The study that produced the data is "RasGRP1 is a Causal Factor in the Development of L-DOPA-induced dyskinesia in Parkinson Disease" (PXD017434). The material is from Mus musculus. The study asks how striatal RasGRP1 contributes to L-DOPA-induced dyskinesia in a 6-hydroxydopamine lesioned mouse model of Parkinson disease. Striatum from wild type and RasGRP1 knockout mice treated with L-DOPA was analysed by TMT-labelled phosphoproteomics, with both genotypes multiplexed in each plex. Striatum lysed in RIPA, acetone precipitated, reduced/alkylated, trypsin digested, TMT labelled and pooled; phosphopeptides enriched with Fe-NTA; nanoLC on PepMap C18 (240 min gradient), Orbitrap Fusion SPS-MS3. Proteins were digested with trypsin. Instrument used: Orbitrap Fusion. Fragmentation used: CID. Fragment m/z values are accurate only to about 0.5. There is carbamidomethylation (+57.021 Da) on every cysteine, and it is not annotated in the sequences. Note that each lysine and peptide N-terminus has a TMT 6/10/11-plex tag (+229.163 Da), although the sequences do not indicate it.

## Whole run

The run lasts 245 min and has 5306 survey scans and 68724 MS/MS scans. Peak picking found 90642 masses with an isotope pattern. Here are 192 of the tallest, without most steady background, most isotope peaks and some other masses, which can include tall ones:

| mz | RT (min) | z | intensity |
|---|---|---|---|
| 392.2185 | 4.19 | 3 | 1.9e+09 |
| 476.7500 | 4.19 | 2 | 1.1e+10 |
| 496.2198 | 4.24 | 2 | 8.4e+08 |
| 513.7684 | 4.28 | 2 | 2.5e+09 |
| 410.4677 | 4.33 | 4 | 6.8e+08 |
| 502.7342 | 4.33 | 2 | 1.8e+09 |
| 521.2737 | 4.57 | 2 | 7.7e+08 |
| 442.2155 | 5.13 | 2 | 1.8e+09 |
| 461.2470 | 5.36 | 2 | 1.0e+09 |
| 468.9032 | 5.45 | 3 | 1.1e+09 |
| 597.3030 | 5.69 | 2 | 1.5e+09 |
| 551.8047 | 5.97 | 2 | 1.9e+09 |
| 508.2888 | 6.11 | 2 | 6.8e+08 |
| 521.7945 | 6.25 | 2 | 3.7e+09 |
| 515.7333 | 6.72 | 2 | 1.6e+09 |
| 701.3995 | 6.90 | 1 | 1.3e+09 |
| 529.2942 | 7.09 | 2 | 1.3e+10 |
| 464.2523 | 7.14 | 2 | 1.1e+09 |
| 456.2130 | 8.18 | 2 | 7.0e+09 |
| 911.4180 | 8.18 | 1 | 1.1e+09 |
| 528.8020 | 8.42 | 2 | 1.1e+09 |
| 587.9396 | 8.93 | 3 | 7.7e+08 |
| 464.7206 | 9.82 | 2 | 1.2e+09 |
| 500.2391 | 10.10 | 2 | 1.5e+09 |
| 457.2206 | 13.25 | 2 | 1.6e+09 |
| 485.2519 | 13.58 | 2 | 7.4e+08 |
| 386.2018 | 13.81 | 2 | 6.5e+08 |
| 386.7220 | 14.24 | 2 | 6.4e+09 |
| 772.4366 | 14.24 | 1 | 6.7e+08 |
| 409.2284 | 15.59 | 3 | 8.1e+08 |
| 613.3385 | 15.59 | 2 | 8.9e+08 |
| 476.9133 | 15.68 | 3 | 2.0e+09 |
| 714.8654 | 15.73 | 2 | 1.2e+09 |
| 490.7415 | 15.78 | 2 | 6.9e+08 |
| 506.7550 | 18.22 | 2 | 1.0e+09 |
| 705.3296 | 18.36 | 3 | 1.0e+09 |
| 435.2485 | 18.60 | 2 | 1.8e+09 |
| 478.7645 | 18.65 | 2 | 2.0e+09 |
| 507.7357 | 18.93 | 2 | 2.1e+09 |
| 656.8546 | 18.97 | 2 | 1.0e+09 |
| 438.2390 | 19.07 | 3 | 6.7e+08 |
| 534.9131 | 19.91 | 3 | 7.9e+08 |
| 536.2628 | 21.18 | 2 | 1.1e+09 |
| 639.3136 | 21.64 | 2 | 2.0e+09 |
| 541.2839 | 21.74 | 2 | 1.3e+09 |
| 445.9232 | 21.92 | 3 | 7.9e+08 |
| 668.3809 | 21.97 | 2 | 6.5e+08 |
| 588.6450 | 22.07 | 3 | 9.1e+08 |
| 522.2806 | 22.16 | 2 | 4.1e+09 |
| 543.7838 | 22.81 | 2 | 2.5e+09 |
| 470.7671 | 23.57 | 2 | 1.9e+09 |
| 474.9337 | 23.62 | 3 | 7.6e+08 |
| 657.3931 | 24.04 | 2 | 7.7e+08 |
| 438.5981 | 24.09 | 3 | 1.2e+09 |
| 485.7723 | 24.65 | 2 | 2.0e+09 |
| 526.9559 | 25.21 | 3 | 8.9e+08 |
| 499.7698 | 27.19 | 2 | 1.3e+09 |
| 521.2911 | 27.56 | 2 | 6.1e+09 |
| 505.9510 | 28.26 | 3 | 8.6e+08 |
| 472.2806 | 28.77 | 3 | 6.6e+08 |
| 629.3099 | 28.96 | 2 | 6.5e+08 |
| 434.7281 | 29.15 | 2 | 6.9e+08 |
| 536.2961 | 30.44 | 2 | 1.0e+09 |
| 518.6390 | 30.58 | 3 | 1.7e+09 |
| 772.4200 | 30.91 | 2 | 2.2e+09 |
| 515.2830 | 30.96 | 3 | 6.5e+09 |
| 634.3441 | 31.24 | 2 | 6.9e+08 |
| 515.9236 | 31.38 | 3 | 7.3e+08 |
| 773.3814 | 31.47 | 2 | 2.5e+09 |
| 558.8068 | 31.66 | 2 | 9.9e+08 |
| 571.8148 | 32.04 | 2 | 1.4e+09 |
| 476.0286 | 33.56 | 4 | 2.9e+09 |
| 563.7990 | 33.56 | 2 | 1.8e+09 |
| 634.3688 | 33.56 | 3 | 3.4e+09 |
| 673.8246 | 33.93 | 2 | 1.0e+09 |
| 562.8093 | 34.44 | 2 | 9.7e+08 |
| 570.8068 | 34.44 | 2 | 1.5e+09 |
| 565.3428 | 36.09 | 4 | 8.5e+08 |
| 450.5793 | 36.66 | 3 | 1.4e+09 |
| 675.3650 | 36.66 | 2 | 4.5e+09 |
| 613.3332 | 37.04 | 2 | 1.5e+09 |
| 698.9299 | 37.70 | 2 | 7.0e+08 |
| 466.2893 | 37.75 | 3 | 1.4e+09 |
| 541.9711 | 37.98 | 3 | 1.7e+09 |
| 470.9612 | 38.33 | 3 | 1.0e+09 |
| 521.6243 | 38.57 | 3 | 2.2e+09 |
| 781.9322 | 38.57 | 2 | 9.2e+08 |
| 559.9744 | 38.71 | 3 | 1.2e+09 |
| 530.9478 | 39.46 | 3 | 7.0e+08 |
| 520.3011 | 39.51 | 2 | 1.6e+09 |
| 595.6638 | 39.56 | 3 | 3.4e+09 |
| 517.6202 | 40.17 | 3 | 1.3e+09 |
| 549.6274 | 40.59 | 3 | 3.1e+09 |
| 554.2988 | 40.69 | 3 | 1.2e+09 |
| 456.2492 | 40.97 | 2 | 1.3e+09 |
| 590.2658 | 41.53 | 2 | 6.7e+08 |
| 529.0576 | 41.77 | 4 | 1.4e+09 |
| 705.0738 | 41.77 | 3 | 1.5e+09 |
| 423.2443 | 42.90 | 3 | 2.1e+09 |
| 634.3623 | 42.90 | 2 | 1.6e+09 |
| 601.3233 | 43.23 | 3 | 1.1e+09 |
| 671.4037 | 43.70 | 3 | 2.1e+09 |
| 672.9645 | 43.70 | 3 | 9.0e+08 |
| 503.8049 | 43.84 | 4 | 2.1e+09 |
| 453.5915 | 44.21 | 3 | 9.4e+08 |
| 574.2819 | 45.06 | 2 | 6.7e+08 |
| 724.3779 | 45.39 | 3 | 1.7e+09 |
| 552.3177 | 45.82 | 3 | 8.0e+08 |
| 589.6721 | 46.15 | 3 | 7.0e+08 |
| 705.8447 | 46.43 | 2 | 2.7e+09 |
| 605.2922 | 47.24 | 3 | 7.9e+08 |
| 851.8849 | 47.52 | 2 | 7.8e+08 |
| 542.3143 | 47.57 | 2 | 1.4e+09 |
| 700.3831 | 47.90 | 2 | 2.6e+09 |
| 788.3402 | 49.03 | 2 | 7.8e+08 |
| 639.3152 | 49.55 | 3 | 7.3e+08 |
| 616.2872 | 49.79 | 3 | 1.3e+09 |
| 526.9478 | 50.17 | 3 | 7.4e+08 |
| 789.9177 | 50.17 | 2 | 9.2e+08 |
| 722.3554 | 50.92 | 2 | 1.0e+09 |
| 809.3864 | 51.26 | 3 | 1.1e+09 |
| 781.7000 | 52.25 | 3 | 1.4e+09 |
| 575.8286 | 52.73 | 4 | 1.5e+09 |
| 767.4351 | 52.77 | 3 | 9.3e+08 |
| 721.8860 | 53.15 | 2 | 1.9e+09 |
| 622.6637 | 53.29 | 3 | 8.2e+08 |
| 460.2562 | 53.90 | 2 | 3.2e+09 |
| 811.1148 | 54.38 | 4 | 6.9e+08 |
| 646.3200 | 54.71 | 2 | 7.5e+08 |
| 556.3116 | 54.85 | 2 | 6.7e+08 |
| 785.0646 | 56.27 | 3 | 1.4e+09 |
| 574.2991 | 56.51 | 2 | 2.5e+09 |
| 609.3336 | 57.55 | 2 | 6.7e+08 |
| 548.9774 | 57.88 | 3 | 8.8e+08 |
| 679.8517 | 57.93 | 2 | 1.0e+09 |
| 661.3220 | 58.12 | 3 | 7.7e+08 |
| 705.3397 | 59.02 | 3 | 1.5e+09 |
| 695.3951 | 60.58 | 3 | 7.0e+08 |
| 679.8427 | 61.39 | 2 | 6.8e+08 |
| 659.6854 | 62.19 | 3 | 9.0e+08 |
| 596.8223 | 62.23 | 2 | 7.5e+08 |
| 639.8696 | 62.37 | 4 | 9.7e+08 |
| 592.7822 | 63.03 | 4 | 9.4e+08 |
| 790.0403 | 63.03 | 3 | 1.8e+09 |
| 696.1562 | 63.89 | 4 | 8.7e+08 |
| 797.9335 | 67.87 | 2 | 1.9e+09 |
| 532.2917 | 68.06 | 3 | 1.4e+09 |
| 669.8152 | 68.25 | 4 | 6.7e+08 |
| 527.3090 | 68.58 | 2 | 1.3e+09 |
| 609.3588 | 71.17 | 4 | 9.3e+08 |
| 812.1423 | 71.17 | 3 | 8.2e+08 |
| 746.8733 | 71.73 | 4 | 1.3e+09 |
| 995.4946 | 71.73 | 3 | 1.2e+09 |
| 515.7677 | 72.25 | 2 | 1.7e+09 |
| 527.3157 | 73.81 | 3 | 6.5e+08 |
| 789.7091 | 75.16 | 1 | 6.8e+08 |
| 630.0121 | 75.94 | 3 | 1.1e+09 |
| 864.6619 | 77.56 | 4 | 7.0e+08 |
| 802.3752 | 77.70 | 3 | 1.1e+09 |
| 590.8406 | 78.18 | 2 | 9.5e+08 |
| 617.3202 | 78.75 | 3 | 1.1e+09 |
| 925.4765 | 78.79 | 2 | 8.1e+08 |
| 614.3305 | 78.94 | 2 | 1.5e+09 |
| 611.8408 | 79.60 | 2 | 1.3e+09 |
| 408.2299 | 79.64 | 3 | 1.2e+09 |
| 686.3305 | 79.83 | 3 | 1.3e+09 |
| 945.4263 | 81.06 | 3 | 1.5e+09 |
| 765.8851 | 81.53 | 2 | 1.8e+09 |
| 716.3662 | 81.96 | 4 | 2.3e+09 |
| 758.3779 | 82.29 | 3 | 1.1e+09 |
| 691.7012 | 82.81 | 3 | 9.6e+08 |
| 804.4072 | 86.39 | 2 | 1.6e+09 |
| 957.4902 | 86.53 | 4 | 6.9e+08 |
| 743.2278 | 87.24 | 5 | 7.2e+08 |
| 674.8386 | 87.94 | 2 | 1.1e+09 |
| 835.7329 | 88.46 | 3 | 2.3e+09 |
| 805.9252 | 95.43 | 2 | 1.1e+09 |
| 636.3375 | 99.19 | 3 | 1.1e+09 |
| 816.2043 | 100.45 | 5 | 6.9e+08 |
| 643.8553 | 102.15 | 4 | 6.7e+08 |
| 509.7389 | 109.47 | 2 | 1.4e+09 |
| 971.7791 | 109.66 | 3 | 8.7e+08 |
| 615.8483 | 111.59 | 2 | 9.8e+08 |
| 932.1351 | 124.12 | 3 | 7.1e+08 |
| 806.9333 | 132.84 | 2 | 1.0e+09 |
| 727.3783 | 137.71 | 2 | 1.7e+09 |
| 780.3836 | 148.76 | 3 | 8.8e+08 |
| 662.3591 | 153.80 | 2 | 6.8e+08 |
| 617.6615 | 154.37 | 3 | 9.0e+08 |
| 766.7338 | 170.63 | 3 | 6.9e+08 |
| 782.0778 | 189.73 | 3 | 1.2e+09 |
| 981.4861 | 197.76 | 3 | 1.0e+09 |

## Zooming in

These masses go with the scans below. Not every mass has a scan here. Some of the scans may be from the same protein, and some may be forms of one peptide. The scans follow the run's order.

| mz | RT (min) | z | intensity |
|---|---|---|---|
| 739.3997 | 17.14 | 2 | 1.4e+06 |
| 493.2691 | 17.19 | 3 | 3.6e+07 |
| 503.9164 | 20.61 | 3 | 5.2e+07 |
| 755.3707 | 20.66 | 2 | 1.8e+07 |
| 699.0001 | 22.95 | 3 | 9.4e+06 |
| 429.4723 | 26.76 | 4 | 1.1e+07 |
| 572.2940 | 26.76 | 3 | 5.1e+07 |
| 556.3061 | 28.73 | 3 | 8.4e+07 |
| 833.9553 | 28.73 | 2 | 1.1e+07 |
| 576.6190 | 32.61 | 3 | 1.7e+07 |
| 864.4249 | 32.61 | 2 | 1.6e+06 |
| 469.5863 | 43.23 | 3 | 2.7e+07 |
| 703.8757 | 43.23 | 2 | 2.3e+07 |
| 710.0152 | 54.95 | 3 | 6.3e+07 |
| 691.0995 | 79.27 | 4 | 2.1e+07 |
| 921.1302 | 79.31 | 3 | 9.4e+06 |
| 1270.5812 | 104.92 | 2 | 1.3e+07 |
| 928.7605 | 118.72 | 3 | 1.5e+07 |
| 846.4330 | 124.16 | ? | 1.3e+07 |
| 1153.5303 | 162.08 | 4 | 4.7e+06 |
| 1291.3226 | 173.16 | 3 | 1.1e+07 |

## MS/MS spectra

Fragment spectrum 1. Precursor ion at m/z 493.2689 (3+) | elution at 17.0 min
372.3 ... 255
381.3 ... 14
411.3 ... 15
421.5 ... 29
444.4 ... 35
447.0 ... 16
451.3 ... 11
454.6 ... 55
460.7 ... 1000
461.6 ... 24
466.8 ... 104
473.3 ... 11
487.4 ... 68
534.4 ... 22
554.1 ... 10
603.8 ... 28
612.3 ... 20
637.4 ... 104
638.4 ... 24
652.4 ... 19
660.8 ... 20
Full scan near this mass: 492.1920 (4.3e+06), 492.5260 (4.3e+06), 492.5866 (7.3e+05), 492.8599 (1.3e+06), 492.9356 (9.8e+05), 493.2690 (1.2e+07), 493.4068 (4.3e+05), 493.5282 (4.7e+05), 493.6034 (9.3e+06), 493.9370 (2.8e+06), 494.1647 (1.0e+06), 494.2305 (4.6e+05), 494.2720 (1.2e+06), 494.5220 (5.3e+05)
Peak annotations:
mz,ion
637.4,y5
534.4,b5++
372.3,b3-H3PO4++
460.7,p-H3PO4+++
487.4,p-H2O+++
638.4,y5 isotope
Likeliest peptide: SKS(+79.97)PEHVR
Chance of being right: 0.85
Other contenders: S(+79.97)KSPEHVR (confidence 0.10)
Localization is not certain.

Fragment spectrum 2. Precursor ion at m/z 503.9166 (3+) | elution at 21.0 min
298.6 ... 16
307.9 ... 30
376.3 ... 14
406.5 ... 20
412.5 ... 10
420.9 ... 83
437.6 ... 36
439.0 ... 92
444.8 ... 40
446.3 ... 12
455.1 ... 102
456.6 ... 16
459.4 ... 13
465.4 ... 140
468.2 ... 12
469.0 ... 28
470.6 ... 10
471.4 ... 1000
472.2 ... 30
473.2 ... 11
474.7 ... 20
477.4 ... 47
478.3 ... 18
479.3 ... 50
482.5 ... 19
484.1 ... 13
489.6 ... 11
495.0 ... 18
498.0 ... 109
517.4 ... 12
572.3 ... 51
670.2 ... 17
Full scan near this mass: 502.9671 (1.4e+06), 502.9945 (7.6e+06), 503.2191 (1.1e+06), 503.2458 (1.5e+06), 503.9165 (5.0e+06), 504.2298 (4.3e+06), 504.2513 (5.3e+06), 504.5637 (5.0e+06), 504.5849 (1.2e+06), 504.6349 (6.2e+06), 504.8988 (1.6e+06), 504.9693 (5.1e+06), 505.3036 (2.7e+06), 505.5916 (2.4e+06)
Peak annotations:
mz,ion
477.4,y2 +TK
307.9,y3++ +H
420.9,y5++ +PE
455.1,y6-H3PO4++
572.3,b4-H3PO4
471.4,p-H3PO4+++
498.0,p-H2O+++
478.3,y2 isotope
Likeliest peptide: SEGS(+79.97)PEHTK
Chance of being right: 0.95

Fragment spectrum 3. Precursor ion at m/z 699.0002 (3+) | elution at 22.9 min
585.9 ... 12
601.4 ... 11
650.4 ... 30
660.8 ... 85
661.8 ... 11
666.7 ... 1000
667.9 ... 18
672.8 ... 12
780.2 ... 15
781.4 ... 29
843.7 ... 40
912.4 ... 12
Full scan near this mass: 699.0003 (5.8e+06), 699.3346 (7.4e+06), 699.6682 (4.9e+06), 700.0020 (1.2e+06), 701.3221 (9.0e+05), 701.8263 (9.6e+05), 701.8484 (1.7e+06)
Peak annotations:
mz,ion
843.7,b13-H3PO4++
666.7,p-H3PO4+++
Likeliest peptide: ETSKEPAEGGDGS(+79.97)HR
Chance of being right: 0.75
Other contenders: ETS(+79.97)KEPAEGGDGSHR (confidence 0.05)
Localization is not certain.

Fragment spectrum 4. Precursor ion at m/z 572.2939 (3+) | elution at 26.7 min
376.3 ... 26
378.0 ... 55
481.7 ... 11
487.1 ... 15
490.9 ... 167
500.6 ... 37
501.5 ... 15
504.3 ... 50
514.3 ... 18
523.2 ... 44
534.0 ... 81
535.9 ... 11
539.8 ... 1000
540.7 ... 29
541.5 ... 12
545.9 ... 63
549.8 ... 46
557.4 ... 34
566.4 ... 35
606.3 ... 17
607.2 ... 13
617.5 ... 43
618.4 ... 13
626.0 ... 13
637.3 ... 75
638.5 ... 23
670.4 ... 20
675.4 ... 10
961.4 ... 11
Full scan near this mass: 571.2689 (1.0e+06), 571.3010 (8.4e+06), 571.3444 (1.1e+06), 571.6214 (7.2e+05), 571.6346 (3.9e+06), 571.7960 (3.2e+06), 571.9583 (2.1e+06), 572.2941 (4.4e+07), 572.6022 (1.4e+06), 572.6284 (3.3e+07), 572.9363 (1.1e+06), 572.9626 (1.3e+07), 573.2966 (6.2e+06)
Peak annotations:
mz,ion
376.3,y1 +K
504.3,y2 +Q
617.5,y3 +L
378.0,y4++ +H
490.9,y6++ +PE
961.4,b7
549.8,b8++ +H
637.3,b5-H3PO4
500.6,b8-H3PO4++
557.4,b9-H3PO4++
539.8,p-H3PO4+++
618.4,y3 isotope
638.5,b5-H3PO4 isotope
Likeliest peptide: HSGGS(+79.97)PEHLQK
Chance of being right: 0.80
Other contenders: HS(+79.97)GGSPEHLQK (confidence 0.20)
Localization is not certain.

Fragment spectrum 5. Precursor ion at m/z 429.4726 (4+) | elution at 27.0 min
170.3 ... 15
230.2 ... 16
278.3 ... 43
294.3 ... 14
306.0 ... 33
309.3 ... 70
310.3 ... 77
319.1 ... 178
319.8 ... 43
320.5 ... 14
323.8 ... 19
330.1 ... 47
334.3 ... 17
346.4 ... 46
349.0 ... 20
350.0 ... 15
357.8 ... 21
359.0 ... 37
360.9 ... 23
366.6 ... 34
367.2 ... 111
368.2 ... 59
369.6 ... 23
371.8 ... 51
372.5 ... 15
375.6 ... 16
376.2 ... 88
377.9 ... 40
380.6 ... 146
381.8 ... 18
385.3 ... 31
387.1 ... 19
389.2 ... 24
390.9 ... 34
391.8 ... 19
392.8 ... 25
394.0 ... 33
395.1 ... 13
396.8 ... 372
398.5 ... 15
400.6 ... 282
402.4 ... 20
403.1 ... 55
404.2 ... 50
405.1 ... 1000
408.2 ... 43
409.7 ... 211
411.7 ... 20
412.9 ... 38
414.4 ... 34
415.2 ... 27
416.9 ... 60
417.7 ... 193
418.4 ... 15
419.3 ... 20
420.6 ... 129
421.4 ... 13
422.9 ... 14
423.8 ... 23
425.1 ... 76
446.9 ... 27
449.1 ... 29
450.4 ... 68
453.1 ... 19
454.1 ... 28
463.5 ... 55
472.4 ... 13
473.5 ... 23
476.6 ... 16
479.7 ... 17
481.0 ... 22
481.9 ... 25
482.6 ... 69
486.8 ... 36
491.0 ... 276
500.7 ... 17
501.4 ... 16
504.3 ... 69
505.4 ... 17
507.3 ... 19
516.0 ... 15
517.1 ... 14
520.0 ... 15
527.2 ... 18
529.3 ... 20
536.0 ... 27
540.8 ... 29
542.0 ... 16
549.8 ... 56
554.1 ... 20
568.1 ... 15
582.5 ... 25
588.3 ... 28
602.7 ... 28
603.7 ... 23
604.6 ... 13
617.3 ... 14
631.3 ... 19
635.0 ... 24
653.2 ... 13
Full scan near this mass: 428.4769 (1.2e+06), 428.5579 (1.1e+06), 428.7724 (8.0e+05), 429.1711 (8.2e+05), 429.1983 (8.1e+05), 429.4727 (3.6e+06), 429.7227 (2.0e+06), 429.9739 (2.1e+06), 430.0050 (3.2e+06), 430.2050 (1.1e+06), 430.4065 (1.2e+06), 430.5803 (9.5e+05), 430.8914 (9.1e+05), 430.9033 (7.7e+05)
Peak annotations:
mz,ion
376.2,y1 +K
504.3,y2 +Q
491.0,y6++
367.2,b1 +H
319.1,b5-H3PO4++
405.1,p-H3PO4++++
505.4,y2 isotope
Likeliest peptide: HSGGS(+79.97)PEHLQK
Chance of being right: 0.98

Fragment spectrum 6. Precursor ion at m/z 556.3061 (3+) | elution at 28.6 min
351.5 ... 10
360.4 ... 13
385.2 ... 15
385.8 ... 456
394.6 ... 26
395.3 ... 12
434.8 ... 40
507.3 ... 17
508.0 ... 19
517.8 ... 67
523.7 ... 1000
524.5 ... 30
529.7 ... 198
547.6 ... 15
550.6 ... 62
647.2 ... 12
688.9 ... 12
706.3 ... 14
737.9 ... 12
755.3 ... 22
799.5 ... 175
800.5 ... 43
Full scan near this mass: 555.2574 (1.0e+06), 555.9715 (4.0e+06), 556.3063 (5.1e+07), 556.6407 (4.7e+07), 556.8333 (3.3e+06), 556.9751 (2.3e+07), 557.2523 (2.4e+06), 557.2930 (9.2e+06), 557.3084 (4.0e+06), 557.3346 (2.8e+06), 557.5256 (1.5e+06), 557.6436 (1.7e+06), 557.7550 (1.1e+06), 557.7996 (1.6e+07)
Peak annotations:
mz,ion
799.5,y7
385.8,b4-H3PO4++
523.7,p-H3PO4+++
550.6,p-H2O+++
800.5,y7 isotope
Likeliest peptide: GKGS(+79.97)PQAQTVR
Chance of being right: 0.85

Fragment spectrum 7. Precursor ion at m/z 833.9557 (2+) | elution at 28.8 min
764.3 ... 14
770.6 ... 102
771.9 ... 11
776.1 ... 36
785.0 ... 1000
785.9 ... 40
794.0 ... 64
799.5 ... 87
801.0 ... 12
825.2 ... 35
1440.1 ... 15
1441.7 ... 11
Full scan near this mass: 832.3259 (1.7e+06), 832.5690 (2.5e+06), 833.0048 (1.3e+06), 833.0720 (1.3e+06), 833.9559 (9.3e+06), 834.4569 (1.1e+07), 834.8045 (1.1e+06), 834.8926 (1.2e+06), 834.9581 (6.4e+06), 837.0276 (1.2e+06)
Peak annotations:
mz,ion
799.5,y7
770.6,b4-H3PO4
785.0,p-H3PO4++
825.2,p-H2O++
Likeliest peptide: GKGS(+79.97)PQAQTVR
Chance of being right: 0.60

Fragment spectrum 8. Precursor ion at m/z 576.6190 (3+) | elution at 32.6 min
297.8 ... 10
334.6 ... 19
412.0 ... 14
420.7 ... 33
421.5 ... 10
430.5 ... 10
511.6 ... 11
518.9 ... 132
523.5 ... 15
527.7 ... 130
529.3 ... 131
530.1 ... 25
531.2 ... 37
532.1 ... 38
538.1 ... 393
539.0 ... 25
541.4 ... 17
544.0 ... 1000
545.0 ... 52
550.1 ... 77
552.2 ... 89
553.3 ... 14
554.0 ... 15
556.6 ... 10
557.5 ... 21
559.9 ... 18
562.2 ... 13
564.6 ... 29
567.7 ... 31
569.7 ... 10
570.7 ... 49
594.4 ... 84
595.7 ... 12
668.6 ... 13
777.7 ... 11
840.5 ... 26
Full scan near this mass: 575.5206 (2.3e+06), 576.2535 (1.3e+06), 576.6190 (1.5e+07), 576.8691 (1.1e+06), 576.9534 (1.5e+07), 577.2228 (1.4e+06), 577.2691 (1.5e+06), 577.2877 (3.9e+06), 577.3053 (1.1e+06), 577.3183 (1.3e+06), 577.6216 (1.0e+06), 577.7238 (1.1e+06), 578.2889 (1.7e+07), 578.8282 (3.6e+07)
Peak annotations:
mz,ion
840.5,y8
420.7,y8++
594.4,b4-H3PO4
550.1,b9-H3PO4++
518.9,y10++ or b13+++
544.0,p-H3PO4+++
570.7,p-H2O+++
Likeliest peptide: HGTS(+79.97)PVGDHGSLVR
Chance of being right: 0.85
Other contenders: HGT(+79.97)SPVGDHGSLVR (confidence 0.05)
Localization is not certain.

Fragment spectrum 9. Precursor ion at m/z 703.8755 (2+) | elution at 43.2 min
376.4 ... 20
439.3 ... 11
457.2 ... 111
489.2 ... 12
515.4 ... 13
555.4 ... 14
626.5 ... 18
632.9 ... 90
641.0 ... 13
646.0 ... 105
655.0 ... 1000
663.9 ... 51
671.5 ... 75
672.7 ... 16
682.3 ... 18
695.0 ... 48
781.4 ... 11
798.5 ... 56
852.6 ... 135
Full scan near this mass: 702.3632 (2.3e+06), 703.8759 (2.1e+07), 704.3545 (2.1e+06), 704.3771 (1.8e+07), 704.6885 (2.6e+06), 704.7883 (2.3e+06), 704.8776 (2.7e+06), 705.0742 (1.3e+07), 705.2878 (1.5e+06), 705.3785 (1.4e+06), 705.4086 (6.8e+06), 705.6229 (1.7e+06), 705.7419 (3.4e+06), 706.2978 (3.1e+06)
Peak annotations:
mz,ion
376.4,y1 +K
626.5,y3 +HL
852.6,y5 +PE
781.4,b5
457.2,b3-H3PO4
655.0,p-H3PO4++
695.0,p-H2O++
Likeliest peptide: GTS(+79.97)PEHLK
Chance of being right: 0.90

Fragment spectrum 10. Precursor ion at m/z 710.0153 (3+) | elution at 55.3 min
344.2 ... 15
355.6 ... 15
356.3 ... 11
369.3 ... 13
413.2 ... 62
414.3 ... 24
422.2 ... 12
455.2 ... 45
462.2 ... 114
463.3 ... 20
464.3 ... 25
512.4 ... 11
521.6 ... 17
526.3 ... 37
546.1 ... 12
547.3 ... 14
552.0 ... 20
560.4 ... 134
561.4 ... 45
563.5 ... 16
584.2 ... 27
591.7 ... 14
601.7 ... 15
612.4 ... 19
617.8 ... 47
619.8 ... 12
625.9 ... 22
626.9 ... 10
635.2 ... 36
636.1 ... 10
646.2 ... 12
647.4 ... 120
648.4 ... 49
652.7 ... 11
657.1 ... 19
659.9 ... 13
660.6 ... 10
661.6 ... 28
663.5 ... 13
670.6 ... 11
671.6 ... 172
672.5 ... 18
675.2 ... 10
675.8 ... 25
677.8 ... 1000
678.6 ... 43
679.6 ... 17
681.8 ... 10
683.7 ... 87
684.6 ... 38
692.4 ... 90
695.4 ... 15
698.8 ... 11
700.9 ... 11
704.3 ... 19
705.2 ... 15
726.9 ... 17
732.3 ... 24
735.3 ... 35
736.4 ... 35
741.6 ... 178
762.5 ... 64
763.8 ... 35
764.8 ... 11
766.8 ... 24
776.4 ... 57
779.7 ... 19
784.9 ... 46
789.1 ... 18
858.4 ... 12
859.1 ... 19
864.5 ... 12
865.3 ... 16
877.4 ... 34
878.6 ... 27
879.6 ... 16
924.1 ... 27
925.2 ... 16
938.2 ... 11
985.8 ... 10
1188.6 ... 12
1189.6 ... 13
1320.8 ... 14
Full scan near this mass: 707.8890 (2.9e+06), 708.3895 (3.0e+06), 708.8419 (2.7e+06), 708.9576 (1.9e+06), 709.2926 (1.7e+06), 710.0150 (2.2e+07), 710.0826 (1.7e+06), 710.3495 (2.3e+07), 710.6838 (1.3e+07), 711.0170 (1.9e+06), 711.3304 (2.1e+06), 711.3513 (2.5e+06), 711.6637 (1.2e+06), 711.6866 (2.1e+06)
Peak annotations:
mz,ion
560.4,y3 +PSK
647.4,y4 +S
762.5,y5 +D
877.4,y6 +D
462.2,b6++
526.3,b7++ +Q
683.7,b10++ +SLD
741.6,b11++ +D
455.2,b2-H3PO4
413.2,b6-H3PO4++
635.2,b10-H3PO4++
692.4,b11-H3PO4++
732.3,b11-H2O++
677.8,p-H3PO4+++
561.4,y3 isotope
648.4,y4 isotope
Likeliest peptide: RS(+79.97)PSADQSLDDSPSK
Chance of being right: 0.85
Other contenders: RSPS(+79.97)ADQSLDDSPSK (confidence 0.10)
Localization is not certain.

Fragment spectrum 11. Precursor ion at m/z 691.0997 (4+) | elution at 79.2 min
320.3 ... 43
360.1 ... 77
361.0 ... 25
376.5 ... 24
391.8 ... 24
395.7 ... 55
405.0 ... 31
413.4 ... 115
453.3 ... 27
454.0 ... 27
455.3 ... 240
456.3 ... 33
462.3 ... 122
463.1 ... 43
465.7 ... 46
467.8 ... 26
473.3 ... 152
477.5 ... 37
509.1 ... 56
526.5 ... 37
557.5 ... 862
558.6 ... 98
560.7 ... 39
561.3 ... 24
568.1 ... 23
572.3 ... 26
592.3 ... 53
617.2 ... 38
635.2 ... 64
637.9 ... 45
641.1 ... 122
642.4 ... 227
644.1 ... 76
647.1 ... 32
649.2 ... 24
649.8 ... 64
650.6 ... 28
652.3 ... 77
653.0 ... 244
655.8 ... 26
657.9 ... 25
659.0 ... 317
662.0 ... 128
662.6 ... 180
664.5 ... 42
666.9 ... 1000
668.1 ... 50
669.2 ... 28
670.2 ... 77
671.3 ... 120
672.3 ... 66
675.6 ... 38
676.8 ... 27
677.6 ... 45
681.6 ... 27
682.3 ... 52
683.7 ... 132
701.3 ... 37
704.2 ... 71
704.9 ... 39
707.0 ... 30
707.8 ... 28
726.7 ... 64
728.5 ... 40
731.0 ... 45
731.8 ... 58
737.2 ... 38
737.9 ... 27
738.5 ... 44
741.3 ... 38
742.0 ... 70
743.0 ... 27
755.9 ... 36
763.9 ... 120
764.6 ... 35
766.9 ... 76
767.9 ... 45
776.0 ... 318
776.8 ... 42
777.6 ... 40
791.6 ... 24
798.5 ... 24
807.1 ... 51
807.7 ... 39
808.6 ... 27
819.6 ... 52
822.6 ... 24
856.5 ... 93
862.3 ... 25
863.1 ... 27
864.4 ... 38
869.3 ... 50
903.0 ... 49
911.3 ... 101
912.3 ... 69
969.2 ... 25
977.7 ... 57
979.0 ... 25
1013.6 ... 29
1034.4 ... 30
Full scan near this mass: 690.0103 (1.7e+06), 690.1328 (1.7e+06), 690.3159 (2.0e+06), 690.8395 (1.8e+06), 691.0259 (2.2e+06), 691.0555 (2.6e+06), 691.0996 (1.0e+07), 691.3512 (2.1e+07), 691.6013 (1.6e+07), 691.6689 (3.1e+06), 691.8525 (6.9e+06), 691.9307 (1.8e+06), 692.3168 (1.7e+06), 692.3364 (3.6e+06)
Peak annotations:
mz,ion
473.3,y2 +PK
557.5,y6++
641.1,y7++ +S(+79.97)
462.3,b6++
683.7,b10++
911.3,y12-H2O++
413.4,b6-H3PO4++
776.0,b12-H3PO4++
455.3,b2-H3PO4 or y2-H2O
666.9,p-H3PO4++++
Likeliest peptide: RS(+79.97)PSADQSLDDS(+79.97)PSKVPK
Chance of being right: 0.90
Other contenders: RSPS(+79.97)ADQSLDDS(+79.97)PSKVPK (confidence 0.05)
Localization is not certain.

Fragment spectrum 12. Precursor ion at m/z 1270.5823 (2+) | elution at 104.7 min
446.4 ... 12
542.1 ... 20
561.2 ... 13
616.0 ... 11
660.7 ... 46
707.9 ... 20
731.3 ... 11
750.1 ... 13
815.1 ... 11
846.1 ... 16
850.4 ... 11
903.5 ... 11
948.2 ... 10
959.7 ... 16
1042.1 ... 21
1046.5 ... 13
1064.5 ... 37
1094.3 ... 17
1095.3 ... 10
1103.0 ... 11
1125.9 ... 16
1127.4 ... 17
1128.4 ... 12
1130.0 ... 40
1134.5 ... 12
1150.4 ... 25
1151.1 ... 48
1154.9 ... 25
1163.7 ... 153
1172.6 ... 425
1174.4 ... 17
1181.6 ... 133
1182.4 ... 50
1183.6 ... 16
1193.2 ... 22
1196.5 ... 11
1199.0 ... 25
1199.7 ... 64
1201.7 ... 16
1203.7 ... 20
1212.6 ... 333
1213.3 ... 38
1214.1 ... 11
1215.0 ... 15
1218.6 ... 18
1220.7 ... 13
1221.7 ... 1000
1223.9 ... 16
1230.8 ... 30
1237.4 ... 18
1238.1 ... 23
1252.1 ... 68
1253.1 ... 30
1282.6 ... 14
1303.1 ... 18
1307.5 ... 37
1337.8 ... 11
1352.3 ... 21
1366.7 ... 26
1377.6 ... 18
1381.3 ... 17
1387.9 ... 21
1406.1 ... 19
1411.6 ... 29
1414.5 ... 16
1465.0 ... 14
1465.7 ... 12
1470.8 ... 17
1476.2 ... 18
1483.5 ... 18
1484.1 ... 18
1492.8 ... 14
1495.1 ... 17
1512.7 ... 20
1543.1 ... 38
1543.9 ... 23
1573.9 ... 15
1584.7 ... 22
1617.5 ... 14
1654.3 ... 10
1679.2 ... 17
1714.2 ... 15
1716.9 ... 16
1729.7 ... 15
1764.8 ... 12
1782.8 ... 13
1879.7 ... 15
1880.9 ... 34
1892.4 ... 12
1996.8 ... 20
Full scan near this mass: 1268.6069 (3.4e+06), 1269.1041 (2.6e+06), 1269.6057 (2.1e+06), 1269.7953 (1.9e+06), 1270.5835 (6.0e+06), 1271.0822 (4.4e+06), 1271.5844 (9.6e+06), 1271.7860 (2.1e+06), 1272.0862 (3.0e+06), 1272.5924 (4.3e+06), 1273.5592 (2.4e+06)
Peak annotations:
mz,ion
1584.7,y11
1221.7,p-H3PO4++
Likeliest peptide: TDDVS(+79.97)EKTS(+79.97)LADQEEVR
Chance of being right: 0.45
Other contenders: TDDVS(+79.97)EKT(+79.97)SLADQEEVR (confidence 0.45); TDDVSEKT(+79.97)S(+79.97)LADQEEVR (confidence 0.05)
Localization is not certain.

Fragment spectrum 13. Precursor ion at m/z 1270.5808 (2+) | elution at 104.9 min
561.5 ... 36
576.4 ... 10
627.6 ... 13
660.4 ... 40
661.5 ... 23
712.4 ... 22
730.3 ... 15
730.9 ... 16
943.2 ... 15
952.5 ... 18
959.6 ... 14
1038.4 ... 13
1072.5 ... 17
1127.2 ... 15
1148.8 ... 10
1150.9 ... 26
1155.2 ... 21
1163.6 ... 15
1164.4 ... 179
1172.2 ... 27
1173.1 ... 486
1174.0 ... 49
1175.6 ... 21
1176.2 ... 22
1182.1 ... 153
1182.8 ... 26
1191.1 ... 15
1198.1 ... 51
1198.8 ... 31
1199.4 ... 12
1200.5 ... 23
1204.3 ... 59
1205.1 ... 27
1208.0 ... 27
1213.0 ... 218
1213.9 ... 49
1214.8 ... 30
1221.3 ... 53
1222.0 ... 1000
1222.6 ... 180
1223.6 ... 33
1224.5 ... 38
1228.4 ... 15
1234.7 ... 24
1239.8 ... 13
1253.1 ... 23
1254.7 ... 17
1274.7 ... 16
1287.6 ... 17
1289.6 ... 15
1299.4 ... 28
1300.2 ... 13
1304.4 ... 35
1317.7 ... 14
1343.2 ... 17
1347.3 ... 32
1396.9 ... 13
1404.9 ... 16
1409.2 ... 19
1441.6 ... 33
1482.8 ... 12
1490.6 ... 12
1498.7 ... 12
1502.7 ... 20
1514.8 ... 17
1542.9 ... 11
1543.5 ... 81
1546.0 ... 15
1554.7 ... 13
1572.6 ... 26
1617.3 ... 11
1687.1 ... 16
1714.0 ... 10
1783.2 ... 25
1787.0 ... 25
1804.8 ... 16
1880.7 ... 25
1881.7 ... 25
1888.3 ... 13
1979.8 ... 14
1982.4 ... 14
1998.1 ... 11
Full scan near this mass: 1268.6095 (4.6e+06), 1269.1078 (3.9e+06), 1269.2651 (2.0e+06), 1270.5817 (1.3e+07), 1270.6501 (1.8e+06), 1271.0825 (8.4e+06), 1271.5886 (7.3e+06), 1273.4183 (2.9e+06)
Peak annotations:
mz,ion
561.5,b3 +TDD
1222.0,p-H3PO4++
Likeliest peptide: TDDVS(+79.97)EKT(+79.97)SLADQEEVR
Chance of being right: 0.40
Other contenders: TDDVS(+79.97)EKTS(+79.97)LADQEEVR (confidence 0.35); TDDVSEKT(+79.97)S(+79.97)LADQEEVR (confidence 0.10)
Localization is not certain.

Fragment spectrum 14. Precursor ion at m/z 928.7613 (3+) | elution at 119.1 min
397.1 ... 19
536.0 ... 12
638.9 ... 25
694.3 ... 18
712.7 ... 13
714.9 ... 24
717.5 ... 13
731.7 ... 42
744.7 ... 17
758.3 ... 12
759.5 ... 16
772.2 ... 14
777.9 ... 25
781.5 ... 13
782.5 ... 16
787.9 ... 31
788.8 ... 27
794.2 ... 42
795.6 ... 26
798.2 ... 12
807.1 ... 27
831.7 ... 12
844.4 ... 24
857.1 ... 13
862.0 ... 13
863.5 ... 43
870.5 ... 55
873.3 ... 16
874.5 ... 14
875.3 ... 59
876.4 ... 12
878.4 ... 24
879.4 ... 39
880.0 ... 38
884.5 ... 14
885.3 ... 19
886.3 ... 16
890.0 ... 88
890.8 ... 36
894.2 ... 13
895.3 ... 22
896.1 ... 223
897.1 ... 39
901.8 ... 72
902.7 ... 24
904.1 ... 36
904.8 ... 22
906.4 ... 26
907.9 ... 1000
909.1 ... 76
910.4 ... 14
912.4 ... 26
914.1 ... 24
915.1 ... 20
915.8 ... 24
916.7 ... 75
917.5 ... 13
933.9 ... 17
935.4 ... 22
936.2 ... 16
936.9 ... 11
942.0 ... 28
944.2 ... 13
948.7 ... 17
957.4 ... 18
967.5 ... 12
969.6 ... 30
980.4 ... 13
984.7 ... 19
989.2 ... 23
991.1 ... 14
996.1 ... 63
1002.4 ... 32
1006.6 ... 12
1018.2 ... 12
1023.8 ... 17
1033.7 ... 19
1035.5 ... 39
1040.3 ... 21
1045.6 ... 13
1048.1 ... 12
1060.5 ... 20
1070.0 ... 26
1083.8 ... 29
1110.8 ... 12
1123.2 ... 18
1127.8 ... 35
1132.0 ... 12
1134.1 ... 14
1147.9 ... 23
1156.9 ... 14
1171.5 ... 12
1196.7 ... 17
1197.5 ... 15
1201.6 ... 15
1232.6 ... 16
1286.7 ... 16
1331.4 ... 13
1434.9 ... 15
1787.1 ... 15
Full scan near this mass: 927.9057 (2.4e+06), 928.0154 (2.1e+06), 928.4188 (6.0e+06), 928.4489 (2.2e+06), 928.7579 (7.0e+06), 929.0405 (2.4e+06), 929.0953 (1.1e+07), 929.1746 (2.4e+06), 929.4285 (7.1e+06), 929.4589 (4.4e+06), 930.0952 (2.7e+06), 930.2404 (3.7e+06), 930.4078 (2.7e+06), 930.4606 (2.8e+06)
Peak annotations: -
Likeliest peptide: no reliable match

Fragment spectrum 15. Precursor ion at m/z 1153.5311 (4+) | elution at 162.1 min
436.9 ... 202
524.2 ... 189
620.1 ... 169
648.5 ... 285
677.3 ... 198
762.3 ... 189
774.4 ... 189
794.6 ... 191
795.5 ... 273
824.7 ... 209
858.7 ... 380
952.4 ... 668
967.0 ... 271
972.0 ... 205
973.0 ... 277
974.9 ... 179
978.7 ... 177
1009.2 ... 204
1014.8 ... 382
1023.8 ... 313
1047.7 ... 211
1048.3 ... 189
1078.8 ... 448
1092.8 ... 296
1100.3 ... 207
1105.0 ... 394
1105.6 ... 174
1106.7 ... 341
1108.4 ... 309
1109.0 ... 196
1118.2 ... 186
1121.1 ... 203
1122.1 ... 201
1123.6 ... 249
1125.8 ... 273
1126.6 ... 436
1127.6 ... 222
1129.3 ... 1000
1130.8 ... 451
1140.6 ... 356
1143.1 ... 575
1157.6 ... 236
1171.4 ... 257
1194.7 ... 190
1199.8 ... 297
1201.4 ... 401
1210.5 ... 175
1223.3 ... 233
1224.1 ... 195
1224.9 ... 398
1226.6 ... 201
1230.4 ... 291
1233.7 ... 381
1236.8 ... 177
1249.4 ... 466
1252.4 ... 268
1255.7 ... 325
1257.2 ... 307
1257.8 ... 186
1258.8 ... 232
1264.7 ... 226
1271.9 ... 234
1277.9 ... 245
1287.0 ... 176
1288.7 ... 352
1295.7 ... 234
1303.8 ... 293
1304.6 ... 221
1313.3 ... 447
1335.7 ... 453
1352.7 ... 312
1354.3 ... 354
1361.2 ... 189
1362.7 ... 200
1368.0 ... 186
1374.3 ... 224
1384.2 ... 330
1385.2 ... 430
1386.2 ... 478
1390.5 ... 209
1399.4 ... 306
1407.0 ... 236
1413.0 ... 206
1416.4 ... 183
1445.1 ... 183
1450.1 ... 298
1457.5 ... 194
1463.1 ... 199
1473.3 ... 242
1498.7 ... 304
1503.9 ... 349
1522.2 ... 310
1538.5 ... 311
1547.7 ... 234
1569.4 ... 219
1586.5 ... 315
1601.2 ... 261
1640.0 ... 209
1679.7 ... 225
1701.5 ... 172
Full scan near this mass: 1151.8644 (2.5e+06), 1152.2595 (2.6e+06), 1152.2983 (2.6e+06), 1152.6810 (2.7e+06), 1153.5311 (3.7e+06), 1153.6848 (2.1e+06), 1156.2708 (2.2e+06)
Peak annotations:
mz,ion
677.3,y4
952.4,y6 +QF
1126.6,y8 +SS
1287.0,y19++
1335.7,y20++ +P
858.7,b12++
1252.4,b19++
1522.2,b23++
1586.5,b24++ +E
1679.7,b25++ +W
1129.3,p-H3PO4++++
1127.6,y8 isotope
Likeliest peptide: KCTIAGVAYGHVPEPEDYGCS(+79.97)PDEWQSSQFGDEK
Chance of being right: 0.85

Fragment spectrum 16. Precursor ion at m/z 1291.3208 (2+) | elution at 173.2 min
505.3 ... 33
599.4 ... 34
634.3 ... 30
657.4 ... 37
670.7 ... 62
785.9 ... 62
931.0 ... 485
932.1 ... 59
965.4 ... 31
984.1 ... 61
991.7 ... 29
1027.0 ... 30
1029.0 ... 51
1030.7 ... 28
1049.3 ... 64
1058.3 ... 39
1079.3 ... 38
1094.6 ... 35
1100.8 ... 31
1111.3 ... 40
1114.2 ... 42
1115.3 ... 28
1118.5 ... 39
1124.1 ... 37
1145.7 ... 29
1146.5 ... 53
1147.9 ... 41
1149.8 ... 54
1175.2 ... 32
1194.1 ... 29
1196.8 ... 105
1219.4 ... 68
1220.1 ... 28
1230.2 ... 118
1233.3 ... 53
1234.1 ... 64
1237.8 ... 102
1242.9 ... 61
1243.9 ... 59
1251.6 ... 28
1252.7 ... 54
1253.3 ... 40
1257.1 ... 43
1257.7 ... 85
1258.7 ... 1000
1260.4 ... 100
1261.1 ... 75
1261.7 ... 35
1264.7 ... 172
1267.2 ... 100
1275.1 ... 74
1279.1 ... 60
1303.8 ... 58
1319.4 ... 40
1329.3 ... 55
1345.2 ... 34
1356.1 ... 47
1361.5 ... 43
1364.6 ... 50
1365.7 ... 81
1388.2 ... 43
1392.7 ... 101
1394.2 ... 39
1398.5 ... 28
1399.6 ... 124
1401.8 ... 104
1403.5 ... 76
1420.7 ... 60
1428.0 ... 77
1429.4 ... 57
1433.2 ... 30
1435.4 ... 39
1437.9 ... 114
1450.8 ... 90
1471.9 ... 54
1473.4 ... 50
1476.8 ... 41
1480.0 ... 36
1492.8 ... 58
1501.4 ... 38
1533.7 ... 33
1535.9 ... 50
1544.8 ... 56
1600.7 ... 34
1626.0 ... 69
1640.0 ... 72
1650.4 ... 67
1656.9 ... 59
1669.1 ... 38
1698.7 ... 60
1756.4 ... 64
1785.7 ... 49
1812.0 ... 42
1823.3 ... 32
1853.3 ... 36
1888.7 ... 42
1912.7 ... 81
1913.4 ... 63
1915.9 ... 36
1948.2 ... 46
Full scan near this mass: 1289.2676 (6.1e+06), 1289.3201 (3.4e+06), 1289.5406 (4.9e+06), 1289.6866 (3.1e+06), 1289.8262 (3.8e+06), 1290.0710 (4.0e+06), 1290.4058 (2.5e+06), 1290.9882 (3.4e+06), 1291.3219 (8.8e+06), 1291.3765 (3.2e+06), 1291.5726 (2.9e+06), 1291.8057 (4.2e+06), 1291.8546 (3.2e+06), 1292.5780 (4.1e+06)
Peak annotations: -
Likeliest peptide: not identified

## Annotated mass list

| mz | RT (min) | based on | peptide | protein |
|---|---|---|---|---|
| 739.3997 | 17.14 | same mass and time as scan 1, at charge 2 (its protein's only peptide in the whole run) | SKS(+79.97)PEHVR (site uncertain) | Pcdh19 (rests on one peptide) |
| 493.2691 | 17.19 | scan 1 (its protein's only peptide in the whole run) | SKS(+79.97)PEHVR (site uncertain) | Pcdh19 (rests on one peptide) |
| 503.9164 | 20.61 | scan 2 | SEGS(+79.97)PEHTK | Ccdc85a |
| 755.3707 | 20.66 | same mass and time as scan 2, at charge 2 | SEGS(+79.97)PEHTK | Ccdc85a |
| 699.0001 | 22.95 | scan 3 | ETSKEPAEGGDGS(+79.97)HR (site uncertain) | Vat1l |
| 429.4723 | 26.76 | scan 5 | HSGGS(+79.97)PEHLQK | Ccdc85a |
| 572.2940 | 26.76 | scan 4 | HSGGS(+79.97)PEHLQK (site uncertain) | Ccdc85a |
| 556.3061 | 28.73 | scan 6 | GKGS(+79.97)PQAQTVR | Kcnq2 |
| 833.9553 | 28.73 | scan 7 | GKGS(+79.97)PQAQTVR (uncertain) | Kcnq2, if the peptide is right |
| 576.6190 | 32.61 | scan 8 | HGTS(+79.97)PVGDHGSLVR (site uncertain) | a variant or close relative of Kcnq2 |
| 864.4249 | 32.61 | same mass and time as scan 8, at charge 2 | HGTS(+79.97)PVGDHGSLVR (site uncertain) | a variant or close relative of Kcnq2 |
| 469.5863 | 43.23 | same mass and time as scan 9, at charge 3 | GTS(+79.97)PEHLK | Ccdc85a |
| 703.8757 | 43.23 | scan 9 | GTS(+79.97)PEHLK | Ccdc85a |
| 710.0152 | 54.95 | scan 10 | RS(+79.97)PSADQSLDDSPSK (site uncertain) | Kcnq2 |
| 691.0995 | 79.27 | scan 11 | RS(+79.97)PSADQSLDDS(+79.97)PSKVPK (site uncertain) | Kcnq2 |
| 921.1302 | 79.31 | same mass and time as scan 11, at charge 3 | RS(+79.97)PSADQSLDDS(+79.97)PSKVPK (site uncertain) | Kcnq2 |
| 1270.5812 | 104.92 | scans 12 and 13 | TDDVS(+79.97)EKTS(+79.97)LADQEEVR (site uncertain) | Atp8a1 |
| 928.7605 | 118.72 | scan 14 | unassigned | - |
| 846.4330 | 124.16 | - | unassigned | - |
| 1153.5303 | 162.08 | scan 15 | KCTIAGVAYGHVPEPEDYGCS(+79.97)PDEWQSSQFGDEK | Atp8a1 |
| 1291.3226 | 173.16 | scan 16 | unassigned | - |

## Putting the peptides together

- Scans 2, 4, 5 and 9: 3 peptides of Coiled-coil domain-containing protein 85A (Ccdc85a, Q5SP85). These scans cover residues 237-245, 326-336 and 351-358 of its 500 residues.
- Scans 6, 8, 10 and 11: 4 peptides of Potassium voltage-gated channel subfamily KQT member 2 (Kcnq2, Q9Z351) or of its close relatives. Scan 7 may belong here too.
- Scans 12, 13 and 15: 2 peptides of Phospholipid-transporting ATPase IA (Atp8a1, P70704). These scans cover residues 21-37 and 423-456 of its 1164 residues.